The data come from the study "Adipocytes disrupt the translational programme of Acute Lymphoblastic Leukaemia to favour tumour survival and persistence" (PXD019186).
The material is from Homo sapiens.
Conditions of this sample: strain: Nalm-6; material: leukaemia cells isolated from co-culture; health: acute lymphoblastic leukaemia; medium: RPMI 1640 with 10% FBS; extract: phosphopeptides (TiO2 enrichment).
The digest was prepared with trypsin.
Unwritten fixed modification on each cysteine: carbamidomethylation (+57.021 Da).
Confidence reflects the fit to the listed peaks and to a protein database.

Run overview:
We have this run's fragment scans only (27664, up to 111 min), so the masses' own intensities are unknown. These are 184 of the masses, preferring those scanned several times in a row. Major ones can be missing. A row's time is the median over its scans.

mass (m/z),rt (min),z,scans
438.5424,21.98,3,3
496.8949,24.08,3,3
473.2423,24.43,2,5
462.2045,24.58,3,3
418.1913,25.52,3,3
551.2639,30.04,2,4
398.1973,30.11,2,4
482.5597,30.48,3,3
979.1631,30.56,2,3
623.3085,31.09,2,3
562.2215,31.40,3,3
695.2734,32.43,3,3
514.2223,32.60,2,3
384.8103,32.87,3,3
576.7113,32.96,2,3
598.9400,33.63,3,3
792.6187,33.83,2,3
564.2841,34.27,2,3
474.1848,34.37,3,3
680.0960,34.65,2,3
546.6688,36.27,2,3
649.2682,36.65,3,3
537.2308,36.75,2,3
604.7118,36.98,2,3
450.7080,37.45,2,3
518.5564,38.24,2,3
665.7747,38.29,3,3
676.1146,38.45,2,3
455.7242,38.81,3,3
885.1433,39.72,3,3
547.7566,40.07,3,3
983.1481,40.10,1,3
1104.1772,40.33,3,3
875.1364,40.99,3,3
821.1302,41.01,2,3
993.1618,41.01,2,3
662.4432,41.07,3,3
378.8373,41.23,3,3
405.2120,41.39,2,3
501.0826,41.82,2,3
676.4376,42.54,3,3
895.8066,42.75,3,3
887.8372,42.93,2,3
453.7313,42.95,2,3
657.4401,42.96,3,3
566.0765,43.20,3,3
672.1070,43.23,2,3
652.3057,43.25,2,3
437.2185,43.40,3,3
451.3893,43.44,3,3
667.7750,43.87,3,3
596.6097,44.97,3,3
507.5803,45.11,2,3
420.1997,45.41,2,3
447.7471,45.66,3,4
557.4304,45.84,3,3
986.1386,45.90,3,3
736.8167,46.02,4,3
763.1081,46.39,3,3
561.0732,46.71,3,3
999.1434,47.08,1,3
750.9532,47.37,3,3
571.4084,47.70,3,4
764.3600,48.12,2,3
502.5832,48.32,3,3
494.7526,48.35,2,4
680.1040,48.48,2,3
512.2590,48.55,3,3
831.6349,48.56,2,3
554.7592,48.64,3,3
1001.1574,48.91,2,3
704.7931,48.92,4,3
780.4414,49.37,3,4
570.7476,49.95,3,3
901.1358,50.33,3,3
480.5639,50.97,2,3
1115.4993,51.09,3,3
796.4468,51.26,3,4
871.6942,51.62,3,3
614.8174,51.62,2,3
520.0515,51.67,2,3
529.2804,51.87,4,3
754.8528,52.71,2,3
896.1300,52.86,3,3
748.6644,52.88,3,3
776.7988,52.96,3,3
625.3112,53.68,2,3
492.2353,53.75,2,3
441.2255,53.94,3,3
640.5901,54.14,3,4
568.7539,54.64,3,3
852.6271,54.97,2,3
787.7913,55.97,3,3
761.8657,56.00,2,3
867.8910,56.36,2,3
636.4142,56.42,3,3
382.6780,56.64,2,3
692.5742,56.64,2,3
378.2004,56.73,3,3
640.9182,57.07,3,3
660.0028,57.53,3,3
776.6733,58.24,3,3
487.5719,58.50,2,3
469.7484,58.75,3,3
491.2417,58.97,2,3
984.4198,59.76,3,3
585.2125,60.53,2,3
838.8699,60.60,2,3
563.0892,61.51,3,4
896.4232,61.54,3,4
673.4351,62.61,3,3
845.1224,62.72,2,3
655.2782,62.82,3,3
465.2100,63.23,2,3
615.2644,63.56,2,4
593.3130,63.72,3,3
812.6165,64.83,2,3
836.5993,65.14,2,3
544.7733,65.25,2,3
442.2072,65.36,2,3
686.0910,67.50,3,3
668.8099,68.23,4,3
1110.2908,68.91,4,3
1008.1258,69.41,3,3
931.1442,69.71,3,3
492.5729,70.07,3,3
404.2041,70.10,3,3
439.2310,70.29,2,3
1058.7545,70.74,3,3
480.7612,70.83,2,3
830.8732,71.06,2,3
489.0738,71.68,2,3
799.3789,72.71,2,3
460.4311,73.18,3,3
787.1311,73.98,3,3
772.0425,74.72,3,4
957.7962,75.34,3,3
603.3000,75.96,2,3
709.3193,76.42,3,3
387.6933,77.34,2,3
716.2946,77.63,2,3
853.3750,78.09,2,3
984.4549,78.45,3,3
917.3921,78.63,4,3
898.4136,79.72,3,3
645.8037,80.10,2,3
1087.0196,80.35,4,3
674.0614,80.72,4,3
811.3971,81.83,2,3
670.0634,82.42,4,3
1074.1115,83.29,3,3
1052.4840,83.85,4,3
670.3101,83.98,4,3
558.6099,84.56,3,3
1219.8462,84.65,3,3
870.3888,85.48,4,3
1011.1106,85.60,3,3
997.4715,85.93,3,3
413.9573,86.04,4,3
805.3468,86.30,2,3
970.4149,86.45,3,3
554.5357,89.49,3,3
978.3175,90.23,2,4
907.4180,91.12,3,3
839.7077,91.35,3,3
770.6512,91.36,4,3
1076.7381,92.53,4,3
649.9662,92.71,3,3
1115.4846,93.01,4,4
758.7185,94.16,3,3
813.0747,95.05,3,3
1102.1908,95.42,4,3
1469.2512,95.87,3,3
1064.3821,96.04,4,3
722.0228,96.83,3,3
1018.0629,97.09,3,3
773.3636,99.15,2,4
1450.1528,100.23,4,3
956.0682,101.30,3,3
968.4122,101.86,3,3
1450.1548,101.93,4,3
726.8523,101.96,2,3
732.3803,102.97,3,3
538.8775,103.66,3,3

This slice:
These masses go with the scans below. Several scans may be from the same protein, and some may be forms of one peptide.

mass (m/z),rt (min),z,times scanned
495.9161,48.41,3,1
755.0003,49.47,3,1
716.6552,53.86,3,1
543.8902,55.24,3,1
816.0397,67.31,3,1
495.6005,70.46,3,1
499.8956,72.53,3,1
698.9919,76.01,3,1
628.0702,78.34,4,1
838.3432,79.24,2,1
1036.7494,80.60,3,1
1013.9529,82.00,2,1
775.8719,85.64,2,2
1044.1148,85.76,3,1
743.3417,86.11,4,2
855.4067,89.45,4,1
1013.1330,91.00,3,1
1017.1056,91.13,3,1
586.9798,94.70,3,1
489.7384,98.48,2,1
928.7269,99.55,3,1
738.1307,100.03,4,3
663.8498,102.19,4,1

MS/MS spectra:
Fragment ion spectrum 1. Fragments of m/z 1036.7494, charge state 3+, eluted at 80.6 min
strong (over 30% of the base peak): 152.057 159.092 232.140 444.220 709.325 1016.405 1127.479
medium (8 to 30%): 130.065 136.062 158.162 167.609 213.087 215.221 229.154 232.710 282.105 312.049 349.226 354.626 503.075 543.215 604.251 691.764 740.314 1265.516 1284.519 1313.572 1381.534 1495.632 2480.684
Potential peptides:
1. ENATGHVESMAWTTPDPTS(+79.97)PDEACPDGR, 80%
2. ENATGHVESMAWTT(+79.97)PDPTSPDEACPDGR, 5%
The peaks do not settle the modification site.
Annotation under the best match: 159.092 -> immonium W | 213.087 -> int. PD | 232.140 -> y2 | 444.220 -> y4 | 543.215 -> y10-H3PO4²⁺ | 604.251 -> y5 | 709.325 -> b7 | 1016.405 -> y9 | 1127.479 -> b11 | 1313.572 -> b12 | 1495.632 -> y14-H3PO4

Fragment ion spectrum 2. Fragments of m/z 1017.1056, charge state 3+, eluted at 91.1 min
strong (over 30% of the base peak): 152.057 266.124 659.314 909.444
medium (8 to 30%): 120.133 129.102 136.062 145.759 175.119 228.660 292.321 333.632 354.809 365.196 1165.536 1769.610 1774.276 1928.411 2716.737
Potential peptides:
1. AGHVLSSSAGNS(+79.97)APNS(+79.97)PMAMLHIGSNPER, 10%
2. AGHVLS(+79.97)SSAGNSAPNS(+79.97)PMAMLHIGSNPER, 10%
3. AGHVLSS(+79.97)SAGNSAPNS(+79.97)PMAMLHIGSNPER, 10%
4. AGHVLSSS(+79.97)AGNSAPNS(+79.97)PMAMLHIGSNPER, 10%
The peaks do not settle the modification site.
Annotation under the best match: 175.119 -> y1 | 266.124 -> b3 | 365.196 -> b4 | 659.314 -> y6 | 909.444 -> y8

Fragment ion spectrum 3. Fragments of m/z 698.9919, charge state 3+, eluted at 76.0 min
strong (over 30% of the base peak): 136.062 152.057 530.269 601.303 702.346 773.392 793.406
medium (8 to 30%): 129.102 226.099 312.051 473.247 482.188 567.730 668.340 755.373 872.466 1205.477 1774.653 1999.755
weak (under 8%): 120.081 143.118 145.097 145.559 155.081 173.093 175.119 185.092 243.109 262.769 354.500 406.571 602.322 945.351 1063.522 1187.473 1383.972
Potential peptides: not identified

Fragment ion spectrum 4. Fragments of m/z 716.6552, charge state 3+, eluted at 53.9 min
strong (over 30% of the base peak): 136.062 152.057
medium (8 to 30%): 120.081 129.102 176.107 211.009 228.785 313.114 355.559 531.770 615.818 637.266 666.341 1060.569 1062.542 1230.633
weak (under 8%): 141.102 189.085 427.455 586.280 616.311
Potential peptides:
1. FTS(+79.97)QDASTPASSELNKQEK, 30%
2. FT(+79.97)SQDASTPASSELNKQEK, 20%
3. FTSQDAS(+79.97)TPASSELNKQEK, 10%
The peaks do not settle the modification site.
Annotation under the best match: 120.081 -> immonium F | 129.102 -> y1-H2O | 531.770 -> y9²⁺ | 615.818 -> y11²⁺ | 666.341 -> y12²⁺ | 1062.542 -> y9 | 1230.633 -> y11

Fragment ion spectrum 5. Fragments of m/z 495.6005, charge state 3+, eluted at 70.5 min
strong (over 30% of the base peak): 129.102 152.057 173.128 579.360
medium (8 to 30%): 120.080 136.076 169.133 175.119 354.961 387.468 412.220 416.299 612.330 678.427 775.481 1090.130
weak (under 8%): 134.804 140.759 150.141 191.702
Potential peptides:
1. S(+79.97)IKSDVPVYLKR, 60%
2. SIKS(+79.97)DVPVYLKR, 30%
The peaks do not settle the modification site.
Annotation under the best match: 136.076 -> immonium Y | 175.119 -> y1 | 416.299 -> y3 | 579.360 -> y4 | 612.330 -> b6-H3PO4 | 678.427 -> y5 | 775.481 -> y6

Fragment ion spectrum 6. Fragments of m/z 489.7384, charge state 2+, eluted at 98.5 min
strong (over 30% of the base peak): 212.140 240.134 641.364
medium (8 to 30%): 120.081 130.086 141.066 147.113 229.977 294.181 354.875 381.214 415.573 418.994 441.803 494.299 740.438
Potential peptides:
1. S(+79.97)AVFLSFK, 99%
Annotation: 120.081 -> immonium F | 130.086 -> y1-NH3 | 141.066 -> b2-H3PO4 | 147.113 -> y1 | 240.134 -> b3-H3PO4 | 294.181 -> y2 | 381.214 -> y3 | 494.299 -> y4 | 641.364 -> y5 | 740.438 -> y6

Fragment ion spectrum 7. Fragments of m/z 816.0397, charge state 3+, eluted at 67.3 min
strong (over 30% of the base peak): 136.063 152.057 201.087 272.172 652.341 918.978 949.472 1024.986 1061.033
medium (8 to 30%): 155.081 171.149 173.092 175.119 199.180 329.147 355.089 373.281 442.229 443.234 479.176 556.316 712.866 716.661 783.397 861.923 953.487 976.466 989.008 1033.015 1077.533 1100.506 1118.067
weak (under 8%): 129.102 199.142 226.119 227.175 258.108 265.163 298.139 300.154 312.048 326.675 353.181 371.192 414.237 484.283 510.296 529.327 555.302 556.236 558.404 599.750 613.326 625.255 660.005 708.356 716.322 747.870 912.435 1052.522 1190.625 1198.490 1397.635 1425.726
Potential peptides:
1. AEVPGATGGDS(+79.97)PHLQPAEPPGEPR, 90%
2. AEVPGAT(+79.97)GGDSPHLQPAEPPGEPR, 10%
The peaks do not settle the modification site.
Annotation under the best match: 155.081 -> int. PG | 173.092 -> a2 | 175.119 -> y1 | 201.087 -> b2 | 226.119 -> int. QP | 272.172 -> y2 | 298.139 -> int. PAE | 300.154 -> b3 | 326.675 -> y6²⁺ | 652.341 -> y6 | 712.866 -> y13²⁺ | 716.322 -> y21³⁺ | 716.661 -> y21³⁺ iso1 | 861.923 -> y17-H3PO4²⁺ | 912.435 -> y18-H3PO4²⁺ | 949.472 -> y9 | 976.466 -> y20-H3PO4²⁺ | 1024.986 -> y21-H3PO4²⁺ | 1077.533 -> y10 | 1190.625 -> y11

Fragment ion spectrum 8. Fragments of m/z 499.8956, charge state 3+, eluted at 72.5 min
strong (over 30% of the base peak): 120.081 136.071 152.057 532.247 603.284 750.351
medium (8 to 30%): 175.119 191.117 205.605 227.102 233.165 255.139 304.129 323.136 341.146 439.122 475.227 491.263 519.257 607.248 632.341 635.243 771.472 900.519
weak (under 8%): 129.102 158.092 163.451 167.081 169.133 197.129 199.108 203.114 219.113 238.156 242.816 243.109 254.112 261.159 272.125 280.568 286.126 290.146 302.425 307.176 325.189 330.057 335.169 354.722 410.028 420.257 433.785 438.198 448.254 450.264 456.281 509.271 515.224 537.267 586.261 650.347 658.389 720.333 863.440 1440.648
Potential peptides:
1. PSSS(+79.97)PVIFAGGQDR, 90%
2. PS(+79.97)SSPVIFAGGQDR, 5%
The peaks do not settle the modification site.
Annotation under the best match: 120.081 -> immonium F | 158.092 -> y1-NH3 | 167.081 -> b2-H2O | 169.133 -> int. PV-CO | 175.119 -> y1 | 191.117 -> int. FA-CO | 197.129 -> int. PV | 219.113 -> int. FA | 233.165 -> int. IF-CO | 243.109 -> int. GGQ | 254.112 -> b3-H2O | 261.159 -> int. IF | 272.125 -> b3 | 290.146 -> y2 | 341.146 -> b4-H3PO4 | 438.198 -> b5-H3PO4 | 439.122 -> b4 | 475.227 -> y4 | 515.224 -> y5-NH3 | 532.247 -> y5 | 537.267 -> b6-H3PO4 | 586.261 -> y6-NH3 | 603.284 -> y6 | 607.248 -> a6 | 635.243 -> b6 | 650.347 -> b7-H3PO4 | 750.351 -> y7 | 863.440 -> y8

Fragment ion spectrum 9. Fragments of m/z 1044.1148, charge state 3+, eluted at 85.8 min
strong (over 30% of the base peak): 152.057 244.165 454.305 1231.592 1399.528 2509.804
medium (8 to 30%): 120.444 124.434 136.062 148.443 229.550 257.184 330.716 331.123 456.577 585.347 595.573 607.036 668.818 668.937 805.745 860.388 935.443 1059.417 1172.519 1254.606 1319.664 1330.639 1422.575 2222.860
Potential peptides:
1. TREEEEDS(+79.97)TIEASDQVSDDTVEMPLPK, 45%
2. TREEEEDST(+79.97)IEASDQVSDDTVEMPLPK, 25%
3. T(+79.97)REEEEDSTIEASDQVSDDTVEMPLPK, 20%
The peaks do not settle the modification site.
Annotation under the best match: 244.165 -> y2 | 331.123 -> int. SDQ | 454.305 -> y4 | 585.347 -> y5 | 1059.417 -> b9-H3PO4 | 1172.519 -> b10-H3PO4 | 1231.592 -> y11 | 1330.639 -> y12 | 1399.528 -> b11

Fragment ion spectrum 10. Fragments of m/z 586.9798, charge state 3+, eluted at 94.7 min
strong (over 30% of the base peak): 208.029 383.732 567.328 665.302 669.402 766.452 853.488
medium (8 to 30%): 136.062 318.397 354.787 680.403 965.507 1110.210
Potential peptides:
1. RLS(+79.97)LDIQSPPNIGLR, 90%
Annotation: 383.732 -> y7²⁺ | 567.328 -> b5-H3PO4 | 665.302 -> b5 | 669.402 -> y6 | 680.403 -> b6-H3PO4 | 766.452 -> y7 | 853.488 -> y8

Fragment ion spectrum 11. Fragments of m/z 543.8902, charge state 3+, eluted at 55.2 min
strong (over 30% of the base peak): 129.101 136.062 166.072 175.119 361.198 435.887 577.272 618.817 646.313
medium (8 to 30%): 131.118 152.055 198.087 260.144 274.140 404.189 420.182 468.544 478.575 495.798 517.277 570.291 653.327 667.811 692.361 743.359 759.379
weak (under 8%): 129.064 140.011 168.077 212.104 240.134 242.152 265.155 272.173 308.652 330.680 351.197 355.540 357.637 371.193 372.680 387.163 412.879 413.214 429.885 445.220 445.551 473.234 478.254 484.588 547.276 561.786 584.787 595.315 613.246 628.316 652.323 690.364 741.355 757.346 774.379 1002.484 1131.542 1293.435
Potential peptides:
1. GAS(+79.97)PSRHS(+79.97)ISEWR, 95%
2. GAS(+79.97)PS(+79.97)RHSISEWR, 5%
The peaks do not settle the modification site.
Annotation under the best match: 129.064 -> b2 | 175.119 -> y1 | 198.087 -> b3-H3PO4 | 361.198 -> y2 | 387.163 -> b7²⁺ | 420.182 -> y6-H2O²⁺ | 478.254 -> int. PSRH | 570.291 -> y9-H3PO4²⁺ | 577.272 -> y4 | 618.817 -> y10-H3PO4²⁺ | 667.811 -> y10²⁺ | 690.364 -> y5 | 759.379 -> y6-H3PO4
Further peaks fit a co-eluting peptide: LQEKEDLQELNDR [z=3] - 242.152 -> b2 | 371.193 -> b3 | 404.189 -> y3 | 517.277 -> y4 | 646.313 -> y5 | 743.359 -> b6 | 774.379 -> y6 | 1002.484 -> y8

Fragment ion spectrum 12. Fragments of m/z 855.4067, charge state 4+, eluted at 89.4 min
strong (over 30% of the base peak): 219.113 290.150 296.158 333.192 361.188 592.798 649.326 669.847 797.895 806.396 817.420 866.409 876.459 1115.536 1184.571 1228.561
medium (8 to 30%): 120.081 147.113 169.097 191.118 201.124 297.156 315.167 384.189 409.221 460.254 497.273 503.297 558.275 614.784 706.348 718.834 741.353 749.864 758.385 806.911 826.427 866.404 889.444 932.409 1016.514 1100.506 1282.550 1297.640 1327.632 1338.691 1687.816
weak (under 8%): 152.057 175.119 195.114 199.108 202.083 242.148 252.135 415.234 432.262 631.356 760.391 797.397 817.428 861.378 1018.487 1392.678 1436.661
Potential peptides:
1. AFAAVPTSHPPEDAPAQPPTPGPAAS(+79.97)PEQLSFR, 90%
Annotation: 120.081 -> immonium F | 169.097 -> int. AP | 175.119 -> y1 | 191.118 -> a2 | 195.114 -> int. PP | 199.108 -> int. PT | 201.124 -> int. LS | 219.113 -> b2 | 242.148 -> int. QL | 252.135 -> int. PGP | 290.150 -> b3 | 296.158 -> int. PPT | 297.156 -> int. PAQ | 333.192 -> a4 | 361.188 -> b4 | 409.221 -> y3 | 432.262 -> a5 | 460.254 -> b5 | 669.847 -> y13-H3PO4²⁺ | 718.834 -> y13²⁺ | 817.420 -> y16-H3PO4²⁺ | 866.409 -> y16²⁺ | 876.459 -> y7 | 1016.514 -> y9-H3PO4 | 1338.691 -> y13-H3PO4 | 1436.661 -> y13 | 1687.816 -> b17

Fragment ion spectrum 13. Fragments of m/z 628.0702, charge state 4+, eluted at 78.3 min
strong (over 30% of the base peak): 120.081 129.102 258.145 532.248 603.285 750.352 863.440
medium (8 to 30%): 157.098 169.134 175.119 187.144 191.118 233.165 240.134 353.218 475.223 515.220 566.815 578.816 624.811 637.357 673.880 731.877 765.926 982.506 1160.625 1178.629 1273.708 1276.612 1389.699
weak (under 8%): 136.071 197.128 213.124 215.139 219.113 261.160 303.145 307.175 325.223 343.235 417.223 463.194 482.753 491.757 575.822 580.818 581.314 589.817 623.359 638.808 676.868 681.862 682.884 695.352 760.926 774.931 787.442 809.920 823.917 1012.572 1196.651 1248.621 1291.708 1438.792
Against scan 8, this peptide measures about 1011.59 Da heavier. Recurring here: scan 8's y1, y4, y5, y6, y7 and y8.
Potential peptides:
1. GVTIPYRPKPSSS(+79.97)PVIFAGGQDR, 50%
2. GVTIPYRPKPS(+79.97)SSPVIFAGGQDR, 20%
3. GVTIPYRPKPSS(+79.97)SPVIFAGGQDR, 15%
The peaks do not settle the modification site.
Annotation under the best match: 120.081 -> immonium F | 129.102 -> a2 | 157.098 -> b2 | 169.134 -> int. PV-CO | 175.119 -> y1 | 187.144 -> int. TI-CO | 191.118 -> int. FA-CO | 197.128 -> int. PV | 215.139 -> int. TI | 219.113 -> int. FA | 233.165 -> int. IF-CO | 240.134 -> b3-H2O | 258.145 -> b3 | 261.160 -> int. IF | 353.218 -> b4-H2O | 417.223 -> int. PYR | 475.223 -> y4 | 515.220 -> y5-NH3 | 532.248 -> y5 | 603.285 -> y6 | 676.868 -> b13-H3PO4²⁺ | 750.352 -> y7 | 774.931 -> b15-H3PO4²⁺ | 787.442 -> b7 | 823.917 -> b15²⁺ | 863.440 -> y8

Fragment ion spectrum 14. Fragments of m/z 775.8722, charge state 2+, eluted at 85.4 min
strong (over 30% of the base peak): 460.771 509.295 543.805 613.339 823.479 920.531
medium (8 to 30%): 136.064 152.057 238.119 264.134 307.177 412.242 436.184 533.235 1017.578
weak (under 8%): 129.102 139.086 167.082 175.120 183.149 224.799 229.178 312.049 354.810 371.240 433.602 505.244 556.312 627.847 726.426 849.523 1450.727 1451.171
Potential peptides:
1. (-17.03)-QSPAS(+79.97)PPPLGGGAPVR, 95%
Annotation: 175.120 -> y1 | 371.240 -> y3 | 412.242 -> y9²⁺ | 436.184 -> b5-H3PO4 | 460.771 -> y10²⁺ | 509.295 -> y11²⁺ | 533.235 -> b6-H3PO4 | 543.805 -> y12-H3PO4²⁺ | 556.312 -> y6 | 613.339 -> y7 | 627.847 -> y14-H3PO4²⁺ | 726.426 -> y8 | 823.479 -> y9 | 920.531 -> y10 | 1017.578 -> y11

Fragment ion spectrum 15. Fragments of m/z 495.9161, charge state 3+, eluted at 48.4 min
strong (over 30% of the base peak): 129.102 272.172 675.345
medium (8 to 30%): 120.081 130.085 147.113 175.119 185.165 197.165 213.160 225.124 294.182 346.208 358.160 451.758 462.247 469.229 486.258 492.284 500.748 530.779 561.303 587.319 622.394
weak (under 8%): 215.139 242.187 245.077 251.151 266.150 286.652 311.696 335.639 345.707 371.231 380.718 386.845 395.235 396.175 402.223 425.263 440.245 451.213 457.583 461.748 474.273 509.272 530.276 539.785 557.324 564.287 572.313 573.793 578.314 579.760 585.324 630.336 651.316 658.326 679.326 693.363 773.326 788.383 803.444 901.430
Potential peptides:
1. KLEDVKNS(+79.97)PTFK, 99%
Annotation: 120.081 -> immonium F | 129.102 -> y1-H2O | 130.085 -> y1-NH3 | 147.113 -> y1 | 242.187 -> b2 | 294.182 -> y2 | 358.160 -> int. LED | 371.231 -> b3 | 395.235 -> y3 | 402.223 -> y7-H3PO4²⁺ | 451.213 -> y7²⁺ | 451.758 -> y8-H3PO4²⁺ | 469.229 -> b4-NH3 | 474.273 -> y4-H2O | 486.258 -> b4 | 492.284 -> y4 | 500.748 -> y8²⁺ | 509.272 -> y9-H3PO4²⁺ | 561.303 -> y5-H3PO4 | 573.793 -> y10-H3PO4²⁺ | 585.324 -> b5 | 630.336 -> y11-H3PO4²⁺ | 675.345 -> y6-H3PO4 | 679.326 -> y11²⁺ | 773.326 -> y6 | 803.444 -> y7-H3PO4 | 901.430 -> y7

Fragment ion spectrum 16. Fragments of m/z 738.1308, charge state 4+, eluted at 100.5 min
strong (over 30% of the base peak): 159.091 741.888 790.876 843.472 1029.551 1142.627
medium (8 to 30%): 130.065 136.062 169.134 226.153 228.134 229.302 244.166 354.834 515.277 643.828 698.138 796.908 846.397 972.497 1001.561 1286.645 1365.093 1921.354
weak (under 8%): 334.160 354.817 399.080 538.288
Potential peptides:
1. LIRPEYAWIVQPVSGAVYDRPGAS(+79.97)PK, 90%
Annotation: 159.091 -> immonium W | 226.153 -> y2-H2O | 228.134 -> int. VQ | 244.166 -> y2 | 515.277 -> b8²⁺ | 643.828 -> y13-H3PO4²⁺ | 741.888 -> y15-H3PO4²⁺ | 790.876 -> y15²⁺ | 843.472 -> b7 | 846.397 -> y16-NH3²⁺ | 972.497 -> y9-H3PO4 | 1001.561 -> a8 | 1029.551 -> b8 | 1142.627 -> b9 | 1286.645 -> y13-H3PO4

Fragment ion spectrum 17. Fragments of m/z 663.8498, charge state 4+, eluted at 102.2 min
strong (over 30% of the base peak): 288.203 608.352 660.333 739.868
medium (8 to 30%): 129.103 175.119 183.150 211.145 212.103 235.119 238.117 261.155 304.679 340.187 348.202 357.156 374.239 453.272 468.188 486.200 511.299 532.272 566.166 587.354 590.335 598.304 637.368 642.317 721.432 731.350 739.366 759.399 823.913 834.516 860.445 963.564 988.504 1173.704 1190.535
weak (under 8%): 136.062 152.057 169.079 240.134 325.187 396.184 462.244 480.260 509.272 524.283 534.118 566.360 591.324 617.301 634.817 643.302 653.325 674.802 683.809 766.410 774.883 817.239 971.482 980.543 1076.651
Potential peptides:
1. QGSFTIEKPS(+79.97)PNIPIELIPHINK, 95%
Annotation: 129.103 -> y1-H2O | 261.155 -> y2 | 304.679 -> y5²⁺ | 325.187 -> int. PNI | 340.187 -> int. PIE | 348.202 -> int. IPH | 374.239 -> y3 | 453.272 -> int. IPIE | 462.244 -> int. PHIN | 511.299 -> y4 | 587.354 -> y10²⁺ | 591.324 -> y5-NH3 | 608.352 -> y5 | 617.301 -> b6-NH3 | 634.817 -> b12-H3PO4²⁺ | 674.802 -> b12-H2O²⁺ | 683.809 -> b12²⁺ | 721.432 -> y6 | 731.350 -> b13-H2O²⁺ | 834.516 -> y7 | 963.564 -> y8 | 971.482 -> b9-NH3 | 988.504 -> b9 | 1076.651 -> y9 | 1173.704 -> y10

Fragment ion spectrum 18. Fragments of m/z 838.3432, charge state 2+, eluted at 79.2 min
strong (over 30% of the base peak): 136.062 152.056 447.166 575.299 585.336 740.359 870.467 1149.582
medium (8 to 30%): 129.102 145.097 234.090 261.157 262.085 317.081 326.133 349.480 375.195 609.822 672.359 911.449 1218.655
Potential peptides:
1. TCPS(+79.97)LS(+79.97)PTSPLNNK, 85%
Annotation: 129.102 -> y1-H2O | 234.090 -> a2 | 261.157 -> y2 | 262.085 -> b2 | 375.195 -> y3 | 585.336 -> y5 | 672.359 -> y6 | 870.467 -> y8

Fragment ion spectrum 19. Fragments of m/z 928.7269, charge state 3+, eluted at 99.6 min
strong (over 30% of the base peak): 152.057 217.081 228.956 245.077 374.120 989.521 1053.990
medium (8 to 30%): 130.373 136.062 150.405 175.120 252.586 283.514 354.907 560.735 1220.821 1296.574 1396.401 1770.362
Potential peptides: no confident match

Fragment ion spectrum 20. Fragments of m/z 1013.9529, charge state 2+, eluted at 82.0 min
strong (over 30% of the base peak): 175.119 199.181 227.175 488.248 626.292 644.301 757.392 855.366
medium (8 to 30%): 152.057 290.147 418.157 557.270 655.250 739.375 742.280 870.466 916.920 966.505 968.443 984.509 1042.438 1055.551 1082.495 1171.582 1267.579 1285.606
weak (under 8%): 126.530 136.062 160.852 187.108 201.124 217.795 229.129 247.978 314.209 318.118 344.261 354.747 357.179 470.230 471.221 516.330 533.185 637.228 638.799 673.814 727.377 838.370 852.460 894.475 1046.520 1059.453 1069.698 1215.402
Potential peptides:
1. LLSSNEDDANILSS(+79.97)PTDR, 99%
Annotation: 175.119 -> y1 | 199.181 -> a2 | 201.124 -> int. LS | 227.175 -> b2 | 290.147 -> y2 | 314.209 -> b3 | 418.157 -> int. SSNE | 470.230 -> y4-H2O | 471.221 -> y4-NH3 | 488.248 -> y4 | 557.270 -> y5-H3PO4 | 637.228 -> y5-H2O | 644.301 -> y6-H3PO4 | 655.250 -> y5 | 742.280 -> y6 | 757.392 -> y7-H3PO4 | 855.366 -> y7 | 870.466 -> y8-H3PO4 | 968.443 -> y8 | 984.509 -> y9-H3PO4 | 1042.438 -> b10-NH3 | 1055.551 -> y10-H3PO4 | 1059.453 -> b10 | 1082.495 -> y9

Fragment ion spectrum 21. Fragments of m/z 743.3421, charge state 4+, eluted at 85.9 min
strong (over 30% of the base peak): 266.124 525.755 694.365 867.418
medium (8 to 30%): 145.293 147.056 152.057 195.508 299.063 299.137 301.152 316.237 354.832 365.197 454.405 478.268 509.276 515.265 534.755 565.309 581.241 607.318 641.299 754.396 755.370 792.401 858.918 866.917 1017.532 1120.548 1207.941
Potential peptides:
1. AGHVLSSSAGNSAPNSPMAMLHIGS(+79.97)NPER selected as M+1, 85%
Annotation: 266.124 -> b3 | 299.137 -> int. PNS | 365.197 -> b4 | 478.268 -> b5 | 515.265 -> y4 | 525.755 -> b12-H2O²⁺ | 534.755 -> b12²⁺ | 565.309 -> b6 | 641.299 -> y6-H3PO4 | 754.396 -> y7-H3PO4 | 792.401 -> b9-H2O | 866.917 -> y16-H3PO4²⁺ | 867.418 -> b10

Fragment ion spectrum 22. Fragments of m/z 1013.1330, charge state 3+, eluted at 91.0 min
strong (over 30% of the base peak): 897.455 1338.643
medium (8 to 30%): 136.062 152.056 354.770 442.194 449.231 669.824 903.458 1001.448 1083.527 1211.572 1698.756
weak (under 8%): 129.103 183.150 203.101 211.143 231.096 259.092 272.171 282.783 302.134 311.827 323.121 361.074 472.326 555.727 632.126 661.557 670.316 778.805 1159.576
Potential peptides:
1. RSSLGLS(+79.97)GYPLTEEEPGTGEPGPGGPYPR, 20%
2. RSS(+79.97)LGLSGYPLTEEEPGTGEPGPGGPYPR, 15%
3. RS(+79.97)SLGLSGYPLTEEEPGTGEPGPGGPYPR, 15%
4. RSSLGLSGY(+79.97)PLTEEEPGTGEPGPGGPYPR, 5%
The peaks do not settle the modification site.
Annotation under the best match: 183.150 -> int. PL-CO | 203.101 -> int. TE-CO | 211.143 -> int. PL | 231.096 -> int. TE | 259.092 -> int. EE | 272.171 -> y2 | 442.194 -> int. PGTGE | 449.231 -> y9²⁺ | 669.824 -> y14²⁺ | 897.455 -> y9 | 903.458 -> b9-H3PO4 | 1001.448 -> b9 | 1083.527 -> y11 | 1211.572 -> b11 | 1338.643 -> y14

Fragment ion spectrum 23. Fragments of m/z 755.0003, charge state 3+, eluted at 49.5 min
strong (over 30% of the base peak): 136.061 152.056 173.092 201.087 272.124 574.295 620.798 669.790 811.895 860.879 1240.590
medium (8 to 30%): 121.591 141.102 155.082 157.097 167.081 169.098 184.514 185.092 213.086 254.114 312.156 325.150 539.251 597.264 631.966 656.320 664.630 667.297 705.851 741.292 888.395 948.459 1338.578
Potential peptides:
1. AEAPSSPDVAPAGKEDS(+79.97)PSASGR, 90%
Annotation: 141.102 -> int. AP-CO | 157.097 -> int. PS-CO | 167.081 -> int. PS-H2O | 169.098 -> int. AP | 173.092 -> a2 | 185.092 -> int. PS | 201.087 -> b2 | 213.086 -> int. PD | 254.114 -> b3-H2O | 272.124 -> b3 | 312.156 -> int. PDV | 574.295 -> y6 | 620.798 -> y13-H3PO4²⁺ | 656.320 -> y14-H3PO4²⁺ | 664.630 -> y20³⁺ | 669.790 -> y13²⁺ | 705.851 -> y15-H3PO4²⁺ | 741.292 -> y7 | 811.895 -> y17-H3PO4²⁺ | 860.879 -> y17²⁺ | 1240.590 -> y13-H3PO4 | 1338.578 -> y13

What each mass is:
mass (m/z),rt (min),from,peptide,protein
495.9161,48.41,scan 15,KLEDVKNS(+79.97)PTFK,TPD52
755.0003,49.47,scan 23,AEAPSSPDVAPAGKEDS(+79.97)PSASGR,PHRF1
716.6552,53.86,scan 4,FTS(+79.97)QDASTPASSELNKQEK (only a guess),"CLSPN, if the peptide is right"
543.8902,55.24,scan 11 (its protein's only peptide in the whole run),GAS(+79.97)PSRHS(+79.97)ISEWR (site uncertain),PITPNM2 (rests on one peptide)
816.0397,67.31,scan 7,AEVPGATGGDS(+79.97)PHLQPAEPPGEPR (site uncertain),MYEF2
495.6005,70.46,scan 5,S(+79.97)IKSDVPVYLKR (site uncertain),CEP170
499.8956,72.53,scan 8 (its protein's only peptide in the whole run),PSSS(+79.97)PVIFAGGQDR (site uncertain),PCBP2 (rests on one peptide)
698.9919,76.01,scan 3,unknown,-
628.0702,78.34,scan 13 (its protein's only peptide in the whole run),GVTIPYRPKPSSS(+79.97)PVIFAGGQDR (site uncertain),PCBP2 (rests on one peptide)
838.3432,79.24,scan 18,TCPS(+79.97)LS(+79.97)PTSPLNNK,PIAS1
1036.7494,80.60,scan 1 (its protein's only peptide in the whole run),ENATGHVESMAWTTPDPTS(+79.97)PDEACPDGR (site uncertain),HPS4 (rests on one peptide)
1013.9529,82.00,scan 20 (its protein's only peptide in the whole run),LLSSNEDDANILSS(+79.97)PTDR,MED24 (rests on one peptide)
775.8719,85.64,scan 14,(-17.03)-QSPAS(+79.97)PPPLGGGAPVR,SCRIB
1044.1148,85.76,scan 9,TREEEEDS(+79.97)TIEASDQVSDDTVEMPLPK (site uncertain),TPR
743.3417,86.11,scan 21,AGHVLSSSAGNSAPNSPMAMLHIGS(+79.97)NPER selected as M+1,TFEB
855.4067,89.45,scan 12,AFAAVPTSHPPEDAPAQPPTPGPAAS(+79.97)PEQLSFR,SCRIB
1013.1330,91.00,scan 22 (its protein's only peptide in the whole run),RSSLGLS(+79.97)GYPLTEEEPGTGEPGPGGPYPR (only a guess),"CRACR2A, if the peptide is right (rests on one peptide)"
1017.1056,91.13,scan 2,AGHVLSSSAGNS(+79.97)APNS(+79.97)PMAMLHIGSNPER (only a guess),"TFEB, if the peptide is right"
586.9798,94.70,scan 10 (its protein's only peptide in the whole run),RLS(+79.97)LDIQSPPNIGLR,BRWD1 (rests on one peptide)
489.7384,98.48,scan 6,S(+79.97)AVFLSFK,L3MBTL3
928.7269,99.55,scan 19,unknown,-
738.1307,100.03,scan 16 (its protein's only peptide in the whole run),LIRPEYAWIVQPVSGAVYDRPGAS(+79.97)PK,NUP160 (rests on one peptide)
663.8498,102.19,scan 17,QGSFTIEKPS(+79.97)PNIPIELIPHINK,CEP170

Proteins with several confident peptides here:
- Scans 5 and 17: 2 peptides of Centrosomal protein of 170 kDa (CEP170, Q5SW79). These scans cover residues 356-367 and 836-858 of its 1584 residues.
- Scans 8 and 13: 2 peptides of Poly(rC)-binding protein 2 (PCBP2, Q15366). These scans cover residues 177-199 of its 365 residues.
- Scans 12 and 14: 2 peptides of Protein scribble homolog (SCRIB, Q14160). These scans cover residues 1323-1355 and 1444-1459 of its 1655 residues.